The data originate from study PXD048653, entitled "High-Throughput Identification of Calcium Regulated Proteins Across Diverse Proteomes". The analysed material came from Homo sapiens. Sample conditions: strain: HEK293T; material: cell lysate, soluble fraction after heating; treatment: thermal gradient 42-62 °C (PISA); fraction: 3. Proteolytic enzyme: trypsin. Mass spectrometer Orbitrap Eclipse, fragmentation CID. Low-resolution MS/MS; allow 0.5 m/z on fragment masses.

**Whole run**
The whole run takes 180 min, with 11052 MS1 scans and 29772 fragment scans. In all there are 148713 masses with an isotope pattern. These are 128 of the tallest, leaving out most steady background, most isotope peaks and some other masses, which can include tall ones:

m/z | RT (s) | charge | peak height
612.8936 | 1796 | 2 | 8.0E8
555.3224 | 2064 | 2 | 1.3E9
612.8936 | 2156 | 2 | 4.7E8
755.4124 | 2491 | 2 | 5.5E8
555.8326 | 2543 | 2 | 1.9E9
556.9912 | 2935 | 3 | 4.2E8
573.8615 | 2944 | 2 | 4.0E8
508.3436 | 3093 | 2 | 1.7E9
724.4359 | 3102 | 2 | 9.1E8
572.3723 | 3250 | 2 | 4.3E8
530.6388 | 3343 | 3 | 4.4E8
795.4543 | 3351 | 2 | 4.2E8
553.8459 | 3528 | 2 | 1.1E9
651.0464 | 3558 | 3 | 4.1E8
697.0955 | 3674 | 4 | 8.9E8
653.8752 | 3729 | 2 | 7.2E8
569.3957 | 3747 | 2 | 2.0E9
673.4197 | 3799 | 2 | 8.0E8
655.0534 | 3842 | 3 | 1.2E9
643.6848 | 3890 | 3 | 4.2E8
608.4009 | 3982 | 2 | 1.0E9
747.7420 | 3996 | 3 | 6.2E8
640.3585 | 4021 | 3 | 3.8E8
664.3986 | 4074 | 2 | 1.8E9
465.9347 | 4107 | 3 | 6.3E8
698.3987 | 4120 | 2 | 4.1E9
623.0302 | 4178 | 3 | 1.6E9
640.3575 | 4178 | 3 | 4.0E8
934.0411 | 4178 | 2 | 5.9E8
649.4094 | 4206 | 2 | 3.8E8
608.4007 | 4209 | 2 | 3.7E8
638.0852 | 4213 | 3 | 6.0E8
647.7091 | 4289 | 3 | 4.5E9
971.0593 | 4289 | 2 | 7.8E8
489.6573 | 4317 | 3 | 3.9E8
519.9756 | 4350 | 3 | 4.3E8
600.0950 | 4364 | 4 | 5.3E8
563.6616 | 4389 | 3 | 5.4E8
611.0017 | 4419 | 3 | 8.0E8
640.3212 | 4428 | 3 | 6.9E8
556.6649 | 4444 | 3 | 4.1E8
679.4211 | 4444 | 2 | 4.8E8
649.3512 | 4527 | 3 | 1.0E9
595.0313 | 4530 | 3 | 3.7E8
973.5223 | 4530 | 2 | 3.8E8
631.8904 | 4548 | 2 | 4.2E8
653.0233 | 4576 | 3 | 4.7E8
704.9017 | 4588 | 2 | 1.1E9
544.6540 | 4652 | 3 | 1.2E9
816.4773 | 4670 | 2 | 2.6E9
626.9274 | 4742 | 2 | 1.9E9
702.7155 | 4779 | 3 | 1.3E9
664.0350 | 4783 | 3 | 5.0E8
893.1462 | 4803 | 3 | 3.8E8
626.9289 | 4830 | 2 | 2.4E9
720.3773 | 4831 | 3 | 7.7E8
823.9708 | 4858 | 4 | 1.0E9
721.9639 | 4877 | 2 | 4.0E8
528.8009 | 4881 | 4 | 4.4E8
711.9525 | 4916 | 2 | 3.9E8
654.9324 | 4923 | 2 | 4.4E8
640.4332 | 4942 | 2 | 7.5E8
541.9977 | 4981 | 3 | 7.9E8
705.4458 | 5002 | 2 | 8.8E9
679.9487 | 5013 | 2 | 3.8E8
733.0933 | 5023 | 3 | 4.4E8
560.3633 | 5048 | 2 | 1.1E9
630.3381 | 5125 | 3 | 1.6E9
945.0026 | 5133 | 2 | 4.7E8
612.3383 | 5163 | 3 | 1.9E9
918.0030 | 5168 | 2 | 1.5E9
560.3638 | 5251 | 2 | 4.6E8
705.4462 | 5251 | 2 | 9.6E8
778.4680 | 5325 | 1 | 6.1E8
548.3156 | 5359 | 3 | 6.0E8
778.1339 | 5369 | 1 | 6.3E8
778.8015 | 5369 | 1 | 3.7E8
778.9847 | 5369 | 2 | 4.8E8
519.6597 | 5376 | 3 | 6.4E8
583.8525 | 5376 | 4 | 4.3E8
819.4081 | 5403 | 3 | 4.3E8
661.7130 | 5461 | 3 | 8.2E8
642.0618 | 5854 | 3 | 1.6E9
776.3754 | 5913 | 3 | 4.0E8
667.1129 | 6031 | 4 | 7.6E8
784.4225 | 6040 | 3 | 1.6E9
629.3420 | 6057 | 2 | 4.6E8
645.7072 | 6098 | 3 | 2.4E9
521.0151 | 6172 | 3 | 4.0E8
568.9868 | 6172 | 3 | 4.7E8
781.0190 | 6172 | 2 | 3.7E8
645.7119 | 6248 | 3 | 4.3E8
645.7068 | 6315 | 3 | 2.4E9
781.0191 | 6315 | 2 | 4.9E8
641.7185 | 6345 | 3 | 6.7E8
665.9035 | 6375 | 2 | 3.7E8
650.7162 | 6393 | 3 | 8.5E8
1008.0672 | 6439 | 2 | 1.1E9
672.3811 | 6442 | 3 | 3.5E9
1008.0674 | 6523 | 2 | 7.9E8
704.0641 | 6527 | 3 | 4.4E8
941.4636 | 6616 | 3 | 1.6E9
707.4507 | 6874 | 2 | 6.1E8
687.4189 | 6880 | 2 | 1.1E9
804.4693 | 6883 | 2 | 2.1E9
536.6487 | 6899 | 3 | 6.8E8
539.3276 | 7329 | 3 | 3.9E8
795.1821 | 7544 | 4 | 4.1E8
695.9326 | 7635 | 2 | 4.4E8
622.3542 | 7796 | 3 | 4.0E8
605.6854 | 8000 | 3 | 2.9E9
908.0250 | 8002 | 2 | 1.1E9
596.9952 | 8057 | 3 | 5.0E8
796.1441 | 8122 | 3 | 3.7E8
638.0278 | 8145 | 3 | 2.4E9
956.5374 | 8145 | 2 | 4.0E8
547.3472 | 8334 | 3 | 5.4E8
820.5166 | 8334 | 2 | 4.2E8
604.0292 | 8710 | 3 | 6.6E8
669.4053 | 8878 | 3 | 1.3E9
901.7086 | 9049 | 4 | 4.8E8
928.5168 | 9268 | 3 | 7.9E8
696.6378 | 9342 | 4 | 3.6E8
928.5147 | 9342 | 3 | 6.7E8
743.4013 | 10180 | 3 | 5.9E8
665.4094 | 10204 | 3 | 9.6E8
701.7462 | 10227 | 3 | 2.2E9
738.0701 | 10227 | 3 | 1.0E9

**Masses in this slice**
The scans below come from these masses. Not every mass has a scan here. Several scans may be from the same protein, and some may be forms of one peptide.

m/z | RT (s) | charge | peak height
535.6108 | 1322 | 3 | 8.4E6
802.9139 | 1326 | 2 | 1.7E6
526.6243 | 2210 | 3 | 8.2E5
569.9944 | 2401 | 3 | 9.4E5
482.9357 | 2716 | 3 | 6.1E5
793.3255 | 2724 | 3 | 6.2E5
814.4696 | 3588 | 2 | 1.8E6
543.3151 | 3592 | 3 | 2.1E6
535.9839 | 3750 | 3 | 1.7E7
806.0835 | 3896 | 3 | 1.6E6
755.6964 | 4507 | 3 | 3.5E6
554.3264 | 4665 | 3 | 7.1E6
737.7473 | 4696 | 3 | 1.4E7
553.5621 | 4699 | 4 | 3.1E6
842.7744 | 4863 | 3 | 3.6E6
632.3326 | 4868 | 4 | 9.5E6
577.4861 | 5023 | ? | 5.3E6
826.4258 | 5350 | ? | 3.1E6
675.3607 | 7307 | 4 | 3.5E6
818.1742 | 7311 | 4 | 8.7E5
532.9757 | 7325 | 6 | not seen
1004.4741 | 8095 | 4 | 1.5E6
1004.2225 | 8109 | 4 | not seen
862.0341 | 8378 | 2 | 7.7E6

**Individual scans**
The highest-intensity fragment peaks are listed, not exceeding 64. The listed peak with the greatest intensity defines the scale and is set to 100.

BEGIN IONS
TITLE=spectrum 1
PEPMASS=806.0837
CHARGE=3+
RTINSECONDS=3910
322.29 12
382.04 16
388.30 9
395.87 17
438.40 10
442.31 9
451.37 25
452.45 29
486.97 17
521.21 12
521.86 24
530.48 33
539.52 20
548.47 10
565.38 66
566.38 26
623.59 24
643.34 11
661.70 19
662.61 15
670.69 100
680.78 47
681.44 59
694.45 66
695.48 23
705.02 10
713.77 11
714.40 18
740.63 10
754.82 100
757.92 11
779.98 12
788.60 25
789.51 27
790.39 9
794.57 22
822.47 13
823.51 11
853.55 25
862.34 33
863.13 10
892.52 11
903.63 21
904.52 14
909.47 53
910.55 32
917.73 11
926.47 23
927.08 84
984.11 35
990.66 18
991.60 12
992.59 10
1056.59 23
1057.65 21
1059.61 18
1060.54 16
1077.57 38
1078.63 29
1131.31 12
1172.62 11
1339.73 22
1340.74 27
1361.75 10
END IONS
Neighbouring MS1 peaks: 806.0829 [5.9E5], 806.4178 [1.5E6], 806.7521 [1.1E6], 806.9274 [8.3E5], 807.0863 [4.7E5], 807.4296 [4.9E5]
Rank 1: (tmtpro)-HSGGFLSSPADFSQENK(tmtpro) (very high)
Protein: Lysine-specific demethylase 3B (KDM3B, Q7LBC6)
Peak assignments:
- b4^2, 322.29
- b5^2, 395.87
- b1, 442.31
- y1, 451.37
- b6^2, 452.45
- b8-H2O^2, 530.48
- b8^2, 539.52
- y2, 565.38
- y2+i, 566.38
- b10^2, 623.59
- b4, 643.34
- y9^2, 670.69
- b11^2, 680.78
- y3, 694.45
- y3+i, 695.48
- y10-H2O^2, 705.02
- y10^2, 713.77
- b12^2, 754.82
- y4, 822.47
- b14^2, 862.34
- y5-NH3, 892.52
- b6, 903.63
- b6+i, 904.52
- y5, 909.47
- y5+i, 910.55
- b15^2, 926.47
- b7, 990.66
- b7+i, 991.60
- y6, 1056.59
- b8-H2O, 1059.61
- b8, 1077.57
- b8+i, 1078.63
- y9, 1339.73

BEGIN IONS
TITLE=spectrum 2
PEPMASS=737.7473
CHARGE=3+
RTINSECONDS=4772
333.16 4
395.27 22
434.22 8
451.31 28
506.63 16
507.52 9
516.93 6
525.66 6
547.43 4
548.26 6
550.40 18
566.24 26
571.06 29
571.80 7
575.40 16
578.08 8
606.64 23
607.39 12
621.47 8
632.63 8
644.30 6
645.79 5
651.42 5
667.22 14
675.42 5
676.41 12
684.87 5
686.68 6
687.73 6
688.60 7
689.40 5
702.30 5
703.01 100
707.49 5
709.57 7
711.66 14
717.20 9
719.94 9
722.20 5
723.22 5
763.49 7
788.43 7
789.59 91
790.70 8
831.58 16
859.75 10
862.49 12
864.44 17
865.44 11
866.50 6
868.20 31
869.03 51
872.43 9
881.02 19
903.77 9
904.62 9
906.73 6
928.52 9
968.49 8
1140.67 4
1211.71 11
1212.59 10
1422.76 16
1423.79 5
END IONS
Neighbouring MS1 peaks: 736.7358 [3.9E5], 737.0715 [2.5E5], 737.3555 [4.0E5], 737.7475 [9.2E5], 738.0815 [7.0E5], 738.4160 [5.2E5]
Rank 1: (tmtpro)-C(cam)NALVTSVDSAPAAVK(tmtpro) (high)
Protein: RAD51-associated protein 1 (RAD51AP1, Q96B01)
Peak assignments:
- y5^2, 395.27
- y1-NH3, 434.22
- y1, 451.31
- y2, 550.40
- b8-H2O^2, 566.24
- b8^2, 575.40
- y3, 621.47
- b10^2, 676.41
- b11-H2O^2, 703.01
- b4, 763.49
- y5, 789.59
- y5+i, 790.70
- b14^2, 831.58
- b5, 862.49
- b15^2, 881.02
- b11, 1422.76
- b11+i, 1423.79

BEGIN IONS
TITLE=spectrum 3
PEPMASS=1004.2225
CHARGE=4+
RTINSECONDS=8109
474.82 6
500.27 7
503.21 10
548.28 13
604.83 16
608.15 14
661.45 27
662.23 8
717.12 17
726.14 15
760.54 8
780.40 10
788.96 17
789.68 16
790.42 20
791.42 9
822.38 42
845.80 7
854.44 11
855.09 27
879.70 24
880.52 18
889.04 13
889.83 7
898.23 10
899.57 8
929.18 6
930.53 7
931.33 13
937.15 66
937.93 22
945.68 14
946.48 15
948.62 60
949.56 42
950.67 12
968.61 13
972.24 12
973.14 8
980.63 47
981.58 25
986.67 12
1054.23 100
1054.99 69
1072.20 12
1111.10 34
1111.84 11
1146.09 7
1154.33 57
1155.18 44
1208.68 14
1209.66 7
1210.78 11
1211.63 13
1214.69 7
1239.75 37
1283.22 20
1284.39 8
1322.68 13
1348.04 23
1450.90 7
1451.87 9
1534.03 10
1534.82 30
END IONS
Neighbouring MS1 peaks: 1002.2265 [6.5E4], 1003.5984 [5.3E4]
Rank 1: (tmtpro)-QDLEGTPYLESGISLFSDDPESDPSEDRAPESAR (high)
Protein: Breast cancer type 1 susceptibility protein (BRCA1, P38398)
Peak assignments:
- b6^2, 474.82
- b2, 548.28
- y11^2, 608.15
- b3, 661.45
- b4, 790.42
- b4+i, 791.42
- y16^2, 879.70
- y17^2, 937.15
- b6, 948.62
- b6+i, 949.56
- y18^2, 980.63
- y19^2, 1054.23
- y21^2, 1154.33
- b8, 1208.68
- b8+i, 1209.66
- y22^2, 1210.78
- y11, 1214.69
- b10, 1450.90
- y28^2, 1534.03

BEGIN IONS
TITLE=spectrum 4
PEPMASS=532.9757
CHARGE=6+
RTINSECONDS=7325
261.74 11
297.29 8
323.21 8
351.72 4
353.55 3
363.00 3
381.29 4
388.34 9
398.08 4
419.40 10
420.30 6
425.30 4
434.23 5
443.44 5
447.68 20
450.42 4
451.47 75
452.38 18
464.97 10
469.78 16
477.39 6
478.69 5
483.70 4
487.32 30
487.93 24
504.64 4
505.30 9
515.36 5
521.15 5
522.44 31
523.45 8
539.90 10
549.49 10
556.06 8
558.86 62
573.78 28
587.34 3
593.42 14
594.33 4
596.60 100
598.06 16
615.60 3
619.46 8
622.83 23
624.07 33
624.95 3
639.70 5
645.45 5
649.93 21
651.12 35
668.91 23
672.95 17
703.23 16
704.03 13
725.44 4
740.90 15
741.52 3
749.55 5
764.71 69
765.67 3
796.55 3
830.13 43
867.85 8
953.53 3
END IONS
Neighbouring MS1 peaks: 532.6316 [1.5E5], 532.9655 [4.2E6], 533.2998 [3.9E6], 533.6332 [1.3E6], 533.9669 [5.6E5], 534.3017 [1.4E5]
Rank 1: (tmtpro)-EFHQAGK(tmtpro)PIGLC(cam)C(cam)IAPVLAAK(tmtpro) (very high)
Protein: Glutamine amidotransferase-like class 1 domain-containing protein 3, mitochondrial (GATD3, P0DPI2)
Peak assignments:
- y2^2, 261.74
- y3^2, 297.29
- b1, 434.23
- y1, 451.47
- y1+i, 452.38
- y2-NH3, 505.30
- y2, 522.44
- y2+i, 523.45
- b10^3, 558.86
- y3, 593.42
- y3+i, 594.33
- b11^3, 596.60
- y9^2, 624.07
- b12^3, 649.93
- b14^3 or y15^3, 740.90
- b15^3, 764.71
- b17^3, 830.13

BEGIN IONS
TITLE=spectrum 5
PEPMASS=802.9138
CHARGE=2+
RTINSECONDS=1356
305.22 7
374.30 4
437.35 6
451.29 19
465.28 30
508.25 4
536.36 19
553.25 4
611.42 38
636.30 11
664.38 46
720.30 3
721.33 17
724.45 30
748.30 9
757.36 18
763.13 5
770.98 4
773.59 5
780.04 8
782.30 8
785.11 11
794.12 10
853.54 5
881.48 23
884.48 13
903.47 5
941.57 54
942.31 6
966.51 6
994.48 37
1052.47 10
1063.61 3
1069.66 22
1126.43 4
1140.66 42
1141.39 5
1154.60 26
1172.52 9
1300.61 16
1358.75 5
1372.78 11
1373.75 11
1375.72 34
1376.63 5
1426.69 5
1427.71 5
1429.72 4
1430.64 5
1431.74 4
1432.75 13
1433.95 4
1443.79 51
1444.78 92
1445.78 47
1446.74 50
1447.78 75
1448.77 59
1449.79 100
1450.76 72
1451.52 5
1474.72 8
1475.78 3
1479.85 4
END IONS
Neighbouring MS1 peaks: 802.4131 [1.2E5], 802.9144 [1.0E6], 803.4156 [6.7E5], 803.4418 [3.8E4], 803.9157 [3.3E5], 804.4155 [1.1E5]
Rank 1: (tmtpro)-C(cam)AQGC(cam)IC(cam)K(tmtpro) (very high)
Protein: Metallothionein-1X (MT1X, P80297) (or a close relative)
Peak assignments:
- a1, 437.35
- y1, 451.29
- b1, 465.28
- a2, 508.25
- b2, 536.36
- y2, 611.42
- a3, 636.30
- b3, 664.38
- b4, 721.33
- y3, 724.45
- prec-H2O^2, 794.12
- a5, 853.54
- b5, 881.48
- y4, 884.48
- y5, 941.57
- a6, 966.51
- b6, 994.48
- y6, 1069.66
- y7, 1140.66
- b7, 1154.60

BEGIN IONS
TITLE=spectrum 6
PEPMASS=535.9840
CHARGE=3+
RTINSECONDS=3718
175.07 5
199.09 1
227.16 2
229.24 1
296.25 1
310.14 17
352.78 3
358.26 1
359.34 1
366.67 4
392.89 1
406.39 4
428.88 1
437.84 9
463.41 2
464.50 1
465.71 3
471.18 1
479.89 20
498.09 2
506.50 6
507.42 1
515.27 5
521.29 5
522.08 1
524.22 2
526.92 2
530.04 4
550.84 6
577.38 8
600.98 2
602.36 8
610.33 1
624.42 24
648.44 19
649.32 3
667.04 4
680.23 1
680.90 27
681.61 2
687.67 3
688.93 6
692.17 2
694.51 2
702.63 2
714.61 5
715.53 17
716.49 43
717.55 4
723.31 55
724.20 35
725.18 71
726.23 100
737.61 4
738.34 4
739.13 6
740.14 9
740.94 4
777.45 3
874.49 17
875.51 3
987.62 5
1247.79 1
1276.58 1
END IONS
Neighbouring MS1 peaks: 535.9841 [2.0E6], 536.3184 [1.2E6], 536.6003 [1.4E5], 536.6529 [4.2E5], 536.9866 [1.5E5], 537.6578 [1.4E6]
Rank 1: (tmtpro)-TGRLPEAAFLAR (very high)
Protein: Coatomer subunit beta' (COPB2, P35606)
Peak assignments:
- y1, 175.07
- b3^2, 310.14
- b1, 406.39
- y8^2, 437.84
- b2, 463.41
- b6^2, 479.89
- b7^2, 515.27
- prec-H2O^3, 530.04
- b8^2, 550.84
- y5, 577.38
- y11^2, 600.98
- b3-NH3, 602.36
- b9^2, 624.42
- y6, 648.44
- y6+i, 649.32
- b10^2, 680.90
- b4-NH3, 715.53
- b11^2, 716.49
- y7, 777.45
- y8, 874.49
- y8+i, 875.51
- y9, 987.62
- b9, 1247.79

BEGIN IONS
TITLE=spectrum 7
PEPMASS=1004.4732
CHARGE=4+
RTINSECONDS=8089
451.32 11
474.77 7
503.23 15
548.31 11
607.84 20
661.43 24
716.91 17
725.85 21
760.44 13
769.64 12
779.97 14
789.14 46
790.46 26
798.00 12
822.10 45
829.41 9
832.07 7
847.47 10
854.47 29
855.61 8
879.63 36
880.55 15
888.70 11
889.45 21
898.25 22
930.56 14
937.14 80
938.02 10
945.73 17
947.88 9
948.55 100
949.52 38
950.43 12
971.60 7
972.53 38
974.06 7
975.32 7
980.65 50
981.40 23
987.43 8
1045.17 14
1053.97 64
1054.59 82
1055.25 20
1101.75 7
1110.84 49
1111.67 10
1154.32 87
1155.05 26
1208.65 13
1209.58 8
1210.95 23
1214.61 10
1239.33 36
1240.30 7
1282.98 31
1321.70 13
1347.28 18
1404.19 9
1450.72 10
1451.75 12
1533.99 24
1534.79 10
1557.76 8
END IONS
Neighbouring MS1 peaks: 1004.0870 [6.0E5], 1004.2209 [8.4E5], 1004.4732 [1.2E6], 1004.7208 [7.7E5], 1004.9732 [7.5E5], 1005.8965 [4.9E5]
Rank 1: (tmtpro)-QDLEGTPYLESGISLFSDDPESDPSEDRAPESAR isolated at M+1 (very high)
Protein: Breast cancer type 1 susceptibility protein (BRCA1, P38398)
Peak assignments:
- y8^2, 451.32
- b6^2, 474.77
- b2, 548.31
- y11^2, 607.84
- b3, 661.43
- b4, 790.46
- y15^2, 822.10
- b5-H2O, 829.41
- b5, 847.47
- y16^2, 879.63
- y17^2, 937.14
- b6, 948.55
- b6+i, 949.52
- y18-H2O^2, 971.60
- y18^2, 980.65
- y19^2, 1053.97
- y20-H2O^2, 1101.75
- y20^2, 1110.84
- y21^2, 1154.32
- b8, 1208.65
- b8+i, 1209.58
- y22^2, 1210.95
- y11, 1214.61
- y23^2, 1239.33
- y24^2, 1282.98
- b9, 1321.70
- y25^2, 1347.28
- b10, 1450.72
- y28^2, 1533.99

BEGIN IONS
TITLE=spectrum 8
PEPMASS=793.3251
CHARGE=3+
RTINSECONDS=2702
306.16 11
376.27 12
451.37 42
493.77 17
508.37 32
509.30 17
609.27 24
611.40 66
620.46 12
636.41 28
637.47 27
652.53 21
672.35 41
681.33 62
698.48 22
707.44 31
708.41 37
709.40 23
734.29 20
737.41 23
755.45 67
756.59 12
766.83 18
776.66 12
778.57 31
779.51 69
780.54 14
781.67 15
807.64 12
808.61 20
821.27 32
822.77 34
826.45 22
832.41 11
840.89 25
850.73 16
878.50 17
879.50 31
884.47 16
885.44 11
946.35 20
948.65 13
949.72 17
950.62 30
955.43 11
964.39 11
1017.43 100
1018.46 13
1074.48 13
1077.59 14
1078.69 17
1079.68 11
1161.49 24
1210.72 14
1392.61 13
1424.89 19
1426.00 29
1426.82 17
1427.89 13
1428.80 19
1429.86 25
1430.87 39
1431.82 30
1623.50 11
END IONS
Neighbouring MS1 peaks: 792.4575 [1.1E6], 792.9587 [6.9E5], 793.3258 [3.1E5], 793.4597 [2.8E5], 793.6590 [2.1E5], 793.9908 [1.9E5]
Rank 1: DPNC(cam)SC(cam)SPVGSC(cam)AC(cam)AGSC(cam)K(tmtpro) (very high)
Protein: Metallothionein-1X (MT1X, P80297)
Peak assignments:
- y1, 451.37
- y6^2, 493.77
- y8^2, 609.27
- y2, 611.40
- y10-H2O^2, 672.35
- y10^2, 681.33
- y3, 698.48
- b6, 734.29
- y4-H2O, 737.41
- y4, 755.45
- y4+i, 756.59
- y12^2, 779.51
- b7, 821.27
- y13^2, 822.77
- y5, 826.45
- b16^2, 840.89
- b17^2, 884.47
- y15^2, 946.35
- b18-H2O^2, 955.43
- b18^2, 964.39
- b9, 1017.43
- b9+i, 1018.46
- b10, 1074.48
- b11, 1161.49
- b13, 1392.61
- b15, 1623.50

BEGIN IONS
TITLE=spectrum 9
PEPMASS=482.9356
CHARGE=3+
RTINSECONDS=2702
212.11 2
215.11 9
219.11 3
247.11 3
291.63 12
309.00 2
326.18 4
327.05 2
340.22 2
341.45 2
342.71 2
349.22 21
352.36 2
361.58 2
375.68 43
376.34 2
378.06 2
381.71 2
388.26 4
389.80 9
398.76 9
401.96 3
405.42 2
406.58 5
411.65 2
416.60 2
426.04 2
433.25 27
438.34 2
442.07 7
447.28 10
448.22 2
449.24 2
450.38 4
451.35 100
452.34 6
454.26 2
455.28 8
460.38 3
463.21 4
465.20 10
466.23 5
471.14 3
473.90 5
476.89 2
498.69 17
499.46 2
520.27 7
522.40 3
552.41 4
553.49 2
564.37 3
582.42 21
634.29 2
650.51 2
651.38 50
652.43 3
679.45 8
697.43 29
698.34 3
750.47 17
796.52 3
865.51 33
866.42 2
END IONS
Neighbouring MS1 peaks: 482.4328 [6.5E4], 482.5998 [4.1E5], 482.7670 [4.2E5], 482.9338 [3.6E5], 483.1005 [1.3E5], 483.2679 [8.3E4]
Rank 1: (tmtpro)-TGGMVDMK(tmtpro) (very high)
Protein: Splicing factor C9orf78 (C9orf78, Q9NZ63)
Peak assignments:
- y2^2, 291.63
- b4^2, 326.18
- y3^2, 349.22
- b5^2, 375.68
- y4-H2O^2, 389.80
- y4^2, 398.76
- b6^2, 433.25
- y1, 451.35
- y1+i, 452.34
- b7^2, 498.69
- b3, 520.27
- y2-H2O, 564.37
- y2, 582.42
- b4, 651.38
- b4+i, 652.43
- y3-H2O, 679.45
- y3, 697.43
- y3+i, 698.34
- b5, 750.47
- y4, 796.52
- b6, 865.51
- b6+i, 866.42

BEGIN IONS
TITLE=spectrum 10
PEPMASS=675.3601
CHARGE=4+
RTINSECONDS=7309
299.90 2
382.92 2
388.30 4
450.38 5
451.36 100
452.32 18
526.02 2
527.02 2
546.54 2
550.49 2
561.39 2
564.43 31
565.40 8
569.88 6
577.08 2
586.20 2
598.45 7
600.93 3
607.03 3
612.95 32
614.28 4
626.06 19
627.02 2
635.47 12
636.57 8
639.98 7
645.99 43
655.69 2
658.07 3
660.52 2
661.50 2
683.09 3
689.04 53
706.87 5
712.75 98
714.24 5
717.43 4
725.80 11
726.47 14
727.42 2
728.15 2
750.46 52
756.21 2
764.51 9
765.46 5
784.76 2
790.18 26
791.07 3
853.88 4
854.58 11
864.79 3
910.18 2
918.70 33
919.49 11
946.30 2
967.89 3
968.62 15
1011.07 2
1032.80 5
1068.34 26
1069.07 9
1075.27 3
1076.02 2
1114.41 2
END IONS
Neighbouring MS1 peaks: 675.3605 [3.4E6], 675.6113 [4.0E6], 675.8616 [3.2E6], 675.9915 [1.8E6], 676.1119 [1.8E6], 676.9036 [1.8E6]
Rank 1: (tmtpro)-EMAEERAESLQQEVEALK(tmtpro) (very high)
Protein: Dynactin subunit 1 (DCTN1, Q14203)
Peak assignments:
- y4^2, 382.92
- y1, 451.36
- y1+i, 452.32
- y2, 564.43
- b8^2, 626.06
- y3, 635.47
- b10^2, 725.80
- y4, 764.51
- b11^2, 790.18
- b12^2, 853.88
- b13^2, 918.70
- b16^2, 1068.34

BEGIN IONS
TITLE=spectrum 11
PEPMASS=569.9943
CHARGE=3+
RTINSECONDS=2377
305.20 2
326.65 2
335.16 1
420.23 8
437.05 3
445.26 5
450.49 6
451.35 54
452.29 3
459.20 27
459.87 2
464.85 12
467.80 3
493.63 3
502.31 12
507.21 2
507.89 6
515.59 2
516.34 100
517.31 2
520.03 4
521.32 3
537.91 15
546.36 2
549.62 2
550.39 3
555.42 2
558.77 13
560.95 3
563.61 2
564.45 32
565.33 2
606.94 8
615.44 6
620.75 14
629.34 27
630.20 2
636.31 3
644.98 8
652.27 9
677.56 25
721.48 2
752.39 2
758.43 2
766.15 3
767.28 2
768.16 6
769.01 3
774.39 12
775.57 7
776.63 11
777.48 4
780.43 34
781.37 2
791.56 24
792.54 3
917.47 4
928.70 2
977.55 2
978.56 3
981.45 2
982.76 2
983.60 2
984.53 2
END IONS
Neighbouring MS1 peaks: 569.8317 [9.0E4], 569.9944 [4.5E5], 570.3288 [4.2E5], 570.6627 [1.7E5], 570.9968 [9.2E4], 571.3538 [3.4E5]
Rank 1: (tmtpro)-DTMQHNLIK(tmtpro) (very high)
Protein: Breast cancer type 1 susceptibility protein (BRCA1, P38398)
Peak assignments:
- b1, 420.23
- y1, 451.35
- y1+i, 452.29
- b5^2, 459.20
- y5^2, 464.85
- b6^2, 516.34
- b2, 521.32
- y2, 564.45
- y2+i, 565.33
- b8-H2O^2 or b8-NH3^2, 620.75
- b8^2, 629.34
- y8^2, 644.98
- b3, 652.27
- y3, 677.56
- b4, 780.43
- b4+i, 781.37
- y4, 791.56
- y4+i, 792.54
- b5, 917.47
- y5, 928.70

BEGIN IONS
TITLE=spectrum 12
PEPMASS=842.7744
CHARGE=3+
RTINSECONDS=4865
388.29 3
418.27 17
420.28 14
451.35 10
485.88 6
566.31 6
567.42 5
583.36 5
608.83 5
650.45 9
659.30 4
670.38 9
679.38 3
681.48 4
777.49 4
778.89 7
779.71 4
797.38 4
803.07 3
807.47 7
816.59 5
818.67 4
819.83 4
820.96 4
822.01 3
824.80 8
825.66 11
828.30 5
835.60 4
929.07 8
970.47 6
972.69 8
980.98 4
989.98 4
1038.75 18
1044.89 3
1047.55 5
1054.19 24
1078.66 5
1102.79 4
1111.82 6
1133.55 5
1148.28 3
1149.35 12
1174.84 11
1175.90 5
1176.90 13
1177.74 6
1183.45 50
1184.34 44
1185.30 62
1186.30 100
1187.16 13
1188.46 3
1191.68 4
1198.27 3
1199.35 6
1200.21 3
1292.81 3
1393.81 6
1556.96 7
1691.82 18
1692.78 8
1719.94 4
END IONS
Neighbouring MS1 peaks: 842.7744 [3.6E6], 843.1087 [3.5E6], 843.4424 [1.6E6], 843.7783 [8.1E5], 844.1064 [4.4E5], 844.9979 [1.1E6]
Rank 1: (tmtpro)-DYSHYYTTIQDLRDK(tmtpro) (very high)
Protein: Keratin, type I cytoskeletal 19 (KRT19, P08727) (or a close relative)
Peak assignments:
- y4^2, 418.27
- b1, 420.28
- y1, 451.35
- b5^2, 485.88
- y2, 566.31
- b2, 583.36
- b7-H2O^2, 608.83
- b8-H2O^2, 659.30
- b3, 670.38
- y10^2, 778.89
- b4, 807.47
- y4, 835.60
- y12^2, 929.07
- b5, 970.47
- y13^2, 972.69
- b13^2, 980.98
- b14^2, 1038.75
- y14^2, 1054.19
- y6, 1078.66
- b6, 1133.55
- y7, 1191.68
- y8, 1292.81
- y9, 1393.81
- y10, 1556.96
- b11, 1691.82
- b11+i, 1692.78
- y11, 1719.94

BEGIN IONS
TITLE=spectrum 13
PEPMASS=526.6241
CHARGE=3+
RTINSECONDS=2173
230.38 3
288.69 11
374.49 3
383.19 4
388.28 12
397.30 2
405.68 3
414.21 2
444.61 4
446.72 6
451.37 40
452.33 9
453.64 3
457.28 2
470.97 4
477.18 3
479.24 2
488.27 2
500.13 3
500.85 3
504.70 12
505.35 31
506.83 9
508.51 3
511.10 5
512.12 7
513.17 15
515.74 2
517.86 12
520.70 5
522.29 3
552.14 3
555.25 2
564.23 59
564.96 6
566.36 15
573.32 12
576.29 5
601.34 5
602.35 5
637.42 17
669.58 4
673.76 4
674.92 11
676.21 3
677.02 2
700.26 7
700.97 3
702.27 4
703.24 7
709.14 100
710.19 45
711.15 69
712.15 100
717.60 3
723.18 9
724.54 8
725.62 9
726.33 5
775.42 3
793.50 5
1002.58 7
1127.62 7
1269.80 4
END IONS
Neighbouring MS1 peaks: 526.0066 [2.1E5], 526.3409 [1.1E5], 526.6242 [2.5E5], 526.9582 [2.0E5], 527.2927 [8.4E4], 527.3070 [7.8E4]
Rank 1: (tmtpro)-RDFSMADK(tmtpro) (very high)
Protein: Coatomer subunit beta' (COPB2, P35606)
Peak assignments:
- b2^2, 288.69
- b4^2, 405.68
- y1, 451.37
- y1+i, 452.33
- b6^2, 506.83
- b7^2, 564.23
- y2, 566.36
- b2, 576.29
- y3, 637.42
- y6, 1002.58
- b7, 1127.62

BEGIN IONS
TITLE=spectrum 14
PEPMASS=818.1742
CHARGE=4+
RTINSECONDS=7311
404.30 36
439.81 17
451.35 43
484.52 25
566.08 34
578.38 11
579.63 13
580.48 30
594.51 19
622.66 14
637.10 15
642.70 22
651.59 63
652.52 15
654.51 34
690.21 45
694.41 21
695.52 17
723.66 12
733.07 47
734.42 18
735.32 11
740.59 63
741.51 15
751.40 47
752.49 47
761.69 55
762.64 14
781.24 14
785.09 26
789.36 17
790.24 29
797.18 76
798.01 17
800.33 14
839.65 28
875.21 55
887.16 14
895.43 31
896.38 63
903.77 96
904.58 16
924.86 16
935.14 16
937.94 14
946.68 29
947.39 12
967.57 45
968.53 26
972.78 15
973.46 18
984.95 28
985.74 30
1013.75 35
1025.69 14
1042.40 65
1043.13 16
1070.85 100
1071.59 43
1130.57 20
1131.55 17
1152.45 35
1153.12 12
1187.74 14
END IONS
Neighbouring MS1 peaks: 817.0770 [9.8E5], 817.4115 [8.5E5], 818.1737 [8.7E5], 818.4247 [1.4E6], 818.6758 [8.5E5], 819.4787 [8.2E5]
Rank 1: (tmtpro)-VSSSSSGAYGGGYGGVLTASDGLLAGNEK(tmtpro) (very high)
Protein: Keratin, type I cytoskeletal 19 (KRT19, P08727) (or a close relative)
Peak assignments:
- b1, 404.30
- y1, 451.35
- b3, 578.38
- y2, 580.48
- y10^2, 654.51
- y3, 694.41
- b5-H2O or y4-NH3, 734.42
- y12^2, 740.59
- y4, 751.40
- b5 or b14-H2O^2, 752.49
- b14^2, 761.69
- b15^2, 790.24
- y13^2, 797.18
- b16^2, 839.65
- y15^2, 875.21
- b17-H2O^2, 887.16
- b17^2 or b7, 896.38
- y16^2, 903.77
- b18^2, 946.68
- b8, 967.57
- b8+i, 968.53
- y17^2, 984.95
- y18^2, 1013.75
- b20^2, 1025.69
- y19^2, 1042.40
- y20^2, 1070.85
- b9, 1130.57
- b9+i, 1131.55
- y21^2, 1152.45
- y22^2 or b10, 1187.74

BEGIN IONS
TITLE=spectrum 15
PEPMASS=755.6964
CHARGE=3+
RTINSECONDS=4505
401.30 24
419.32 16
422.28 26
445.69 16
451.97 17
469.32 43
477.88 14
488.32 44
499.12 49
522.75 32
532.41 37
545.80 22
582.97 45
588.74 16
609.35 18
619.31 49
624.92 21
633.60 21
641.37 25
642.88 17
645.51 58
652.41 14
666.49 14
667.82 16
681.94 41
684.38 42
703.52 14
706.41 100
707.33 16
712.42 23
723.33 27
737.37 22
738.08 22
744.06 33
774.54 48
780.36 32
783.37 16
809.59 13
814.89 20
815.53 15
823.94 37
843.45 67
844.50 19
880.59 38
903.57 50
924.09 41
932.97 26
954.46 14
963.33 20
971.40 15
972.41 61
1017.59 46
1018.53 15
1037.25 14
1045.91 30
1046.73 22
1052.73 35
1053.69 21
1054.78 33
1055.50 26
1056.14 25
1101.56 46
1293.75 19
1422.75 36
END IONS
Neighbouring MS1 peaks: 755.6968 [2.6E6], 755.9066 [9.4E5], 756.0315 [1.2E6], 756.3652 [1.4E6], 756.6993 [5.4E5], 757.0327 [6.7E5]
Rank 1: (tmtpro)-NLLEENFEEHSMSPER (very high)
Protein: Breast cancer type 1 susceptibility protein (BRCA1, P38398)
Peak assignments:
- y3, 401.30
- b1, 419.32
- y7^2, 422.28
- y8-H2O^2, 477.88
- y4, 488.32
- b2, 532.41
- y5, 619.31
- y10^2, 624.92
- b3, 645.51
- y11^2, 681.94
- y6, 706.41
- y6+i, 707.33
- y12-H2O^2, 737.37
- b4, 774.54
- b10^2, 780.36
- b11^2, 823.94
- y7, 843.45
- y7+i, 844.50
- b12-H2O^2, 880.59
- b5, 903.57
- y15^2, 924.09
- b13^2, 932.97
- y8-H2O, 954.46
- y8, 972.41
- b6, 1017.59
- b6+i, 1018.53
- b15-H2O^2, 1037.25
- b15^2, 1045.91
- y9, 1101.56
- b8, 1293.75
- b9, 1422.75

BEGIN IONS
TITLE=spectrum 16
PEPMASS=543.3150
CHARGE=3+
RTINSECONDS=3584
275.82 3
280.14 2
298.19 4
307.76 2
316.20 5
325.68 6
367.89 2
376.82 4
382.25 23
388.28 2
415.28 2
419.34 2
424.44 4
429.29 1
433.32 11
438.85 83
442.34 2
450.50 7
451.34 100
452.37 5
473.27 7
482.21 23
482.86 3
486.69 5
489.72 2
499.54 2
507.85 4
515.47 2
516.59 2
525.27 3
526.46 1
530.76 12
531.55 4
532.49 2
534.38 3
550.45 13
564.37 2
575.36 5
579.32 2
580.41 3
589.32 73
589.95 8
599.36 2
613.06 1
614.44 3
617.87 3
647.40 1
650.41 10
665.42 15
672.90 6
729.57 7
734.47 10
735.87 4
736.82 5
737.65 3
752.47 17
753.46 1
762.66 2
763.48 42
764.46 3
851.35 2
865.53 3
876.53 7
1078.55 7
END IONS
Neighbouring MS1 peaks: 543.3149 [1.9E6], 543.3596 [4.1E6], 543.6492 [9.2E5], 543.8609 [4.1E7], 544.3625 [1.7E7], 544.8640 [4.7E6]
Rank 1: (tmtpro)-NC(cam)AIISDVK(tmtpro) (very high)
Protein: Lysine-specific demethylase 3B (KDM3B, Q7LBC6)
Peak assignments:
- y2^2, 275.82
- y4^2, 376.82
- b4^2, 382.25
- y5^2 or y1-H2O, 433.32
- b5^2, 438.85
- y1, 451.34
- y1+i, 452.37
- b6-H2O^2, 473.27
- b6^2, 482.21
- y7^2, 525.27
- b7-H2O^2, 530.76
- y2, 550.45
- b2, 579.32
- b8-H2O^2, 580.41
- b8^2, 589.32
- b3, 650.41
- y3, 665.42
- y4-H2O, 734.47
- y4, 752.47
- y4+i, 753.46
- b4, 763.48
- b4+i, 764.46
- y5, 865.53
- b5, 876.53
- b7, 1078.55

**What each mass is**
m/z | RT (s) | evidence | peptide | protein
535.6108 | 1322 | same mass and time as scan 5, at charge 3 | (tmtpro)-C(cam)AQGC(cam)IC(cam)K(tmtpro) | MT1X (or a close relative)
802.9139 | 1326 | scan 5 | (tmtpro)-C(cam)AQGC(cam)IC(cam)K(tmtpro) | MT1X (or a close relative)
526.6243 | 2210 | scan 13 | (tmtpro)-RDFSMADK(tmtpro) | COPB2
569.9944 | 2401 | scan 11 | (tmtpro)-DTMQHNLIK(tmtpro) | BRCA1
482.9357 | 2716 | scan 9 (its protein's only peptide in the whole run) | (tmtpro)-TGGMVDMK(tmtpro) | C9orf78 (rests on one peptide)
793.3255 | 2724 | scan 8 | DPNC(cam)SC(cam)SPVGSC(cam)AC(cam)AGSC(cam)K(tmtpro) | MT1X
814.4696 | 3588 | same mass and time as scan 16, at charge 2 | (tmtpro)-NC(cam)AIISDVK(tmtpro) | KDM3B
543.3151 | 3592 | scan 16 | (tmtpro)-NC(cam)AIISDVK(tmtpro) | KDM3B
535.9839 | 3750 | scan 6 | (tmtpro)-TGRLPEAAFLAR | COPB2
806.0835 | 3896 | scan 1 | (tmtpro)-HSGGFLSSPADFSQENK(tmtpro) | KDM3B
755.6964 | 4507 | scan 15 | (tmtpro)-NLLEENFEEHSMSPER | BRCA1
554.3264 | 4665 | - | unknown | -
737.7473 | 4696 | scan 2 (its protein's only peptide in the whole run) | (tmtpro)-C(cam)NALVTSVDSAPAAVK(tmtpro) | RAD51AP1 (rests on one peptide)
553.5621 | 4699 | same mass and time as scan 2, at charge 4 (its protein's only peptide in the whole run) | (tmtpro)-C(cam)NALVTSVDSAPAAVK(tmtpro) | RAD51AP1 (rests on one peptide)
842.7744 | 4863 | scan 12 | (tmtpro)-DYSHYYTTIQDLRDK(tmtpro) | KRT19 (or a close relative)
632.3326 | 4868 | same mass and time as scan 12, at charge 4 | (tmtpro)-DYSHYYTTIQDLRDK(tmtpro) | KRT19 (or a close relative)
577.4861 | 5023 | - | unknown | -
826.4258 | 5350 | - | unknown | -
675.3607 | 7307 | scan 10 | (tmtpro)-EMAEERAESLQQEVEALK(tmtpro) | DCTN1
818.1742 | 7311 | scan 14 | (tmtpro)-VSSSSSGAYGGGYGGVLTASDGLLAGNEK(tmtpro) | KRT19 (or a close relative)
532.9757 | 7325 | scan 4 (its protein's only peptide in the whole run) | (tmtpro)-EFHQAGK(tmtpro)PIGLC(cam)C(cam)IAPVLAAK(tmtpro) | GATD3 (rests on one peptide)
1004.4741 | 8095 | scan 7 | (tmtpro)-QDLEGTPYLESGISLFSDDPESDPSEDRAPESAR isolated at M+1 | BRCA1
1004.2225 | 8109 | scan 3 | (tmtpro)-QDLEGTPYLESGISLFSDDPESDPSEDRAPESAR | BRCA1
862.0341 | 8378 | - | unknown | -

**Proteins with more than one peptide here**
- Scans 1 and 16: 2 peptides of Lysine-specific demethylase 3B (KDM3B, Q7LBC6). These scans cover residues 772-788 and 1450-1458 of its 1761 residues.
- Scans 3, 7, 11 and 15: 3 peptides of Breast cancer type 1 susceptibility protein (BRCA1, P38398). These scans cover residues 997-1012, 1398-1406 and 1556-1589 of its 1863 residues.
- Scans 5 and 8: 2 peptides of Metallothionein-1X (MT1X, P80297). These scans cover residues 2-20 and 44-51 of its 61 residues. 1 of the peptides could also come from a close relative.
- Scans 6 and 13: 2 peptides of Coatomer subunit beta' (COPB2, P35606). These scans cover residues 601-608 and 748-759 of its 906 residues.
- Scans 12 and 14: 2 peptides of Keratin, type I cytoskeletal 19 (KRT19, P08727). These scans cover residues 53-81 and 126-140 of its 400 residues.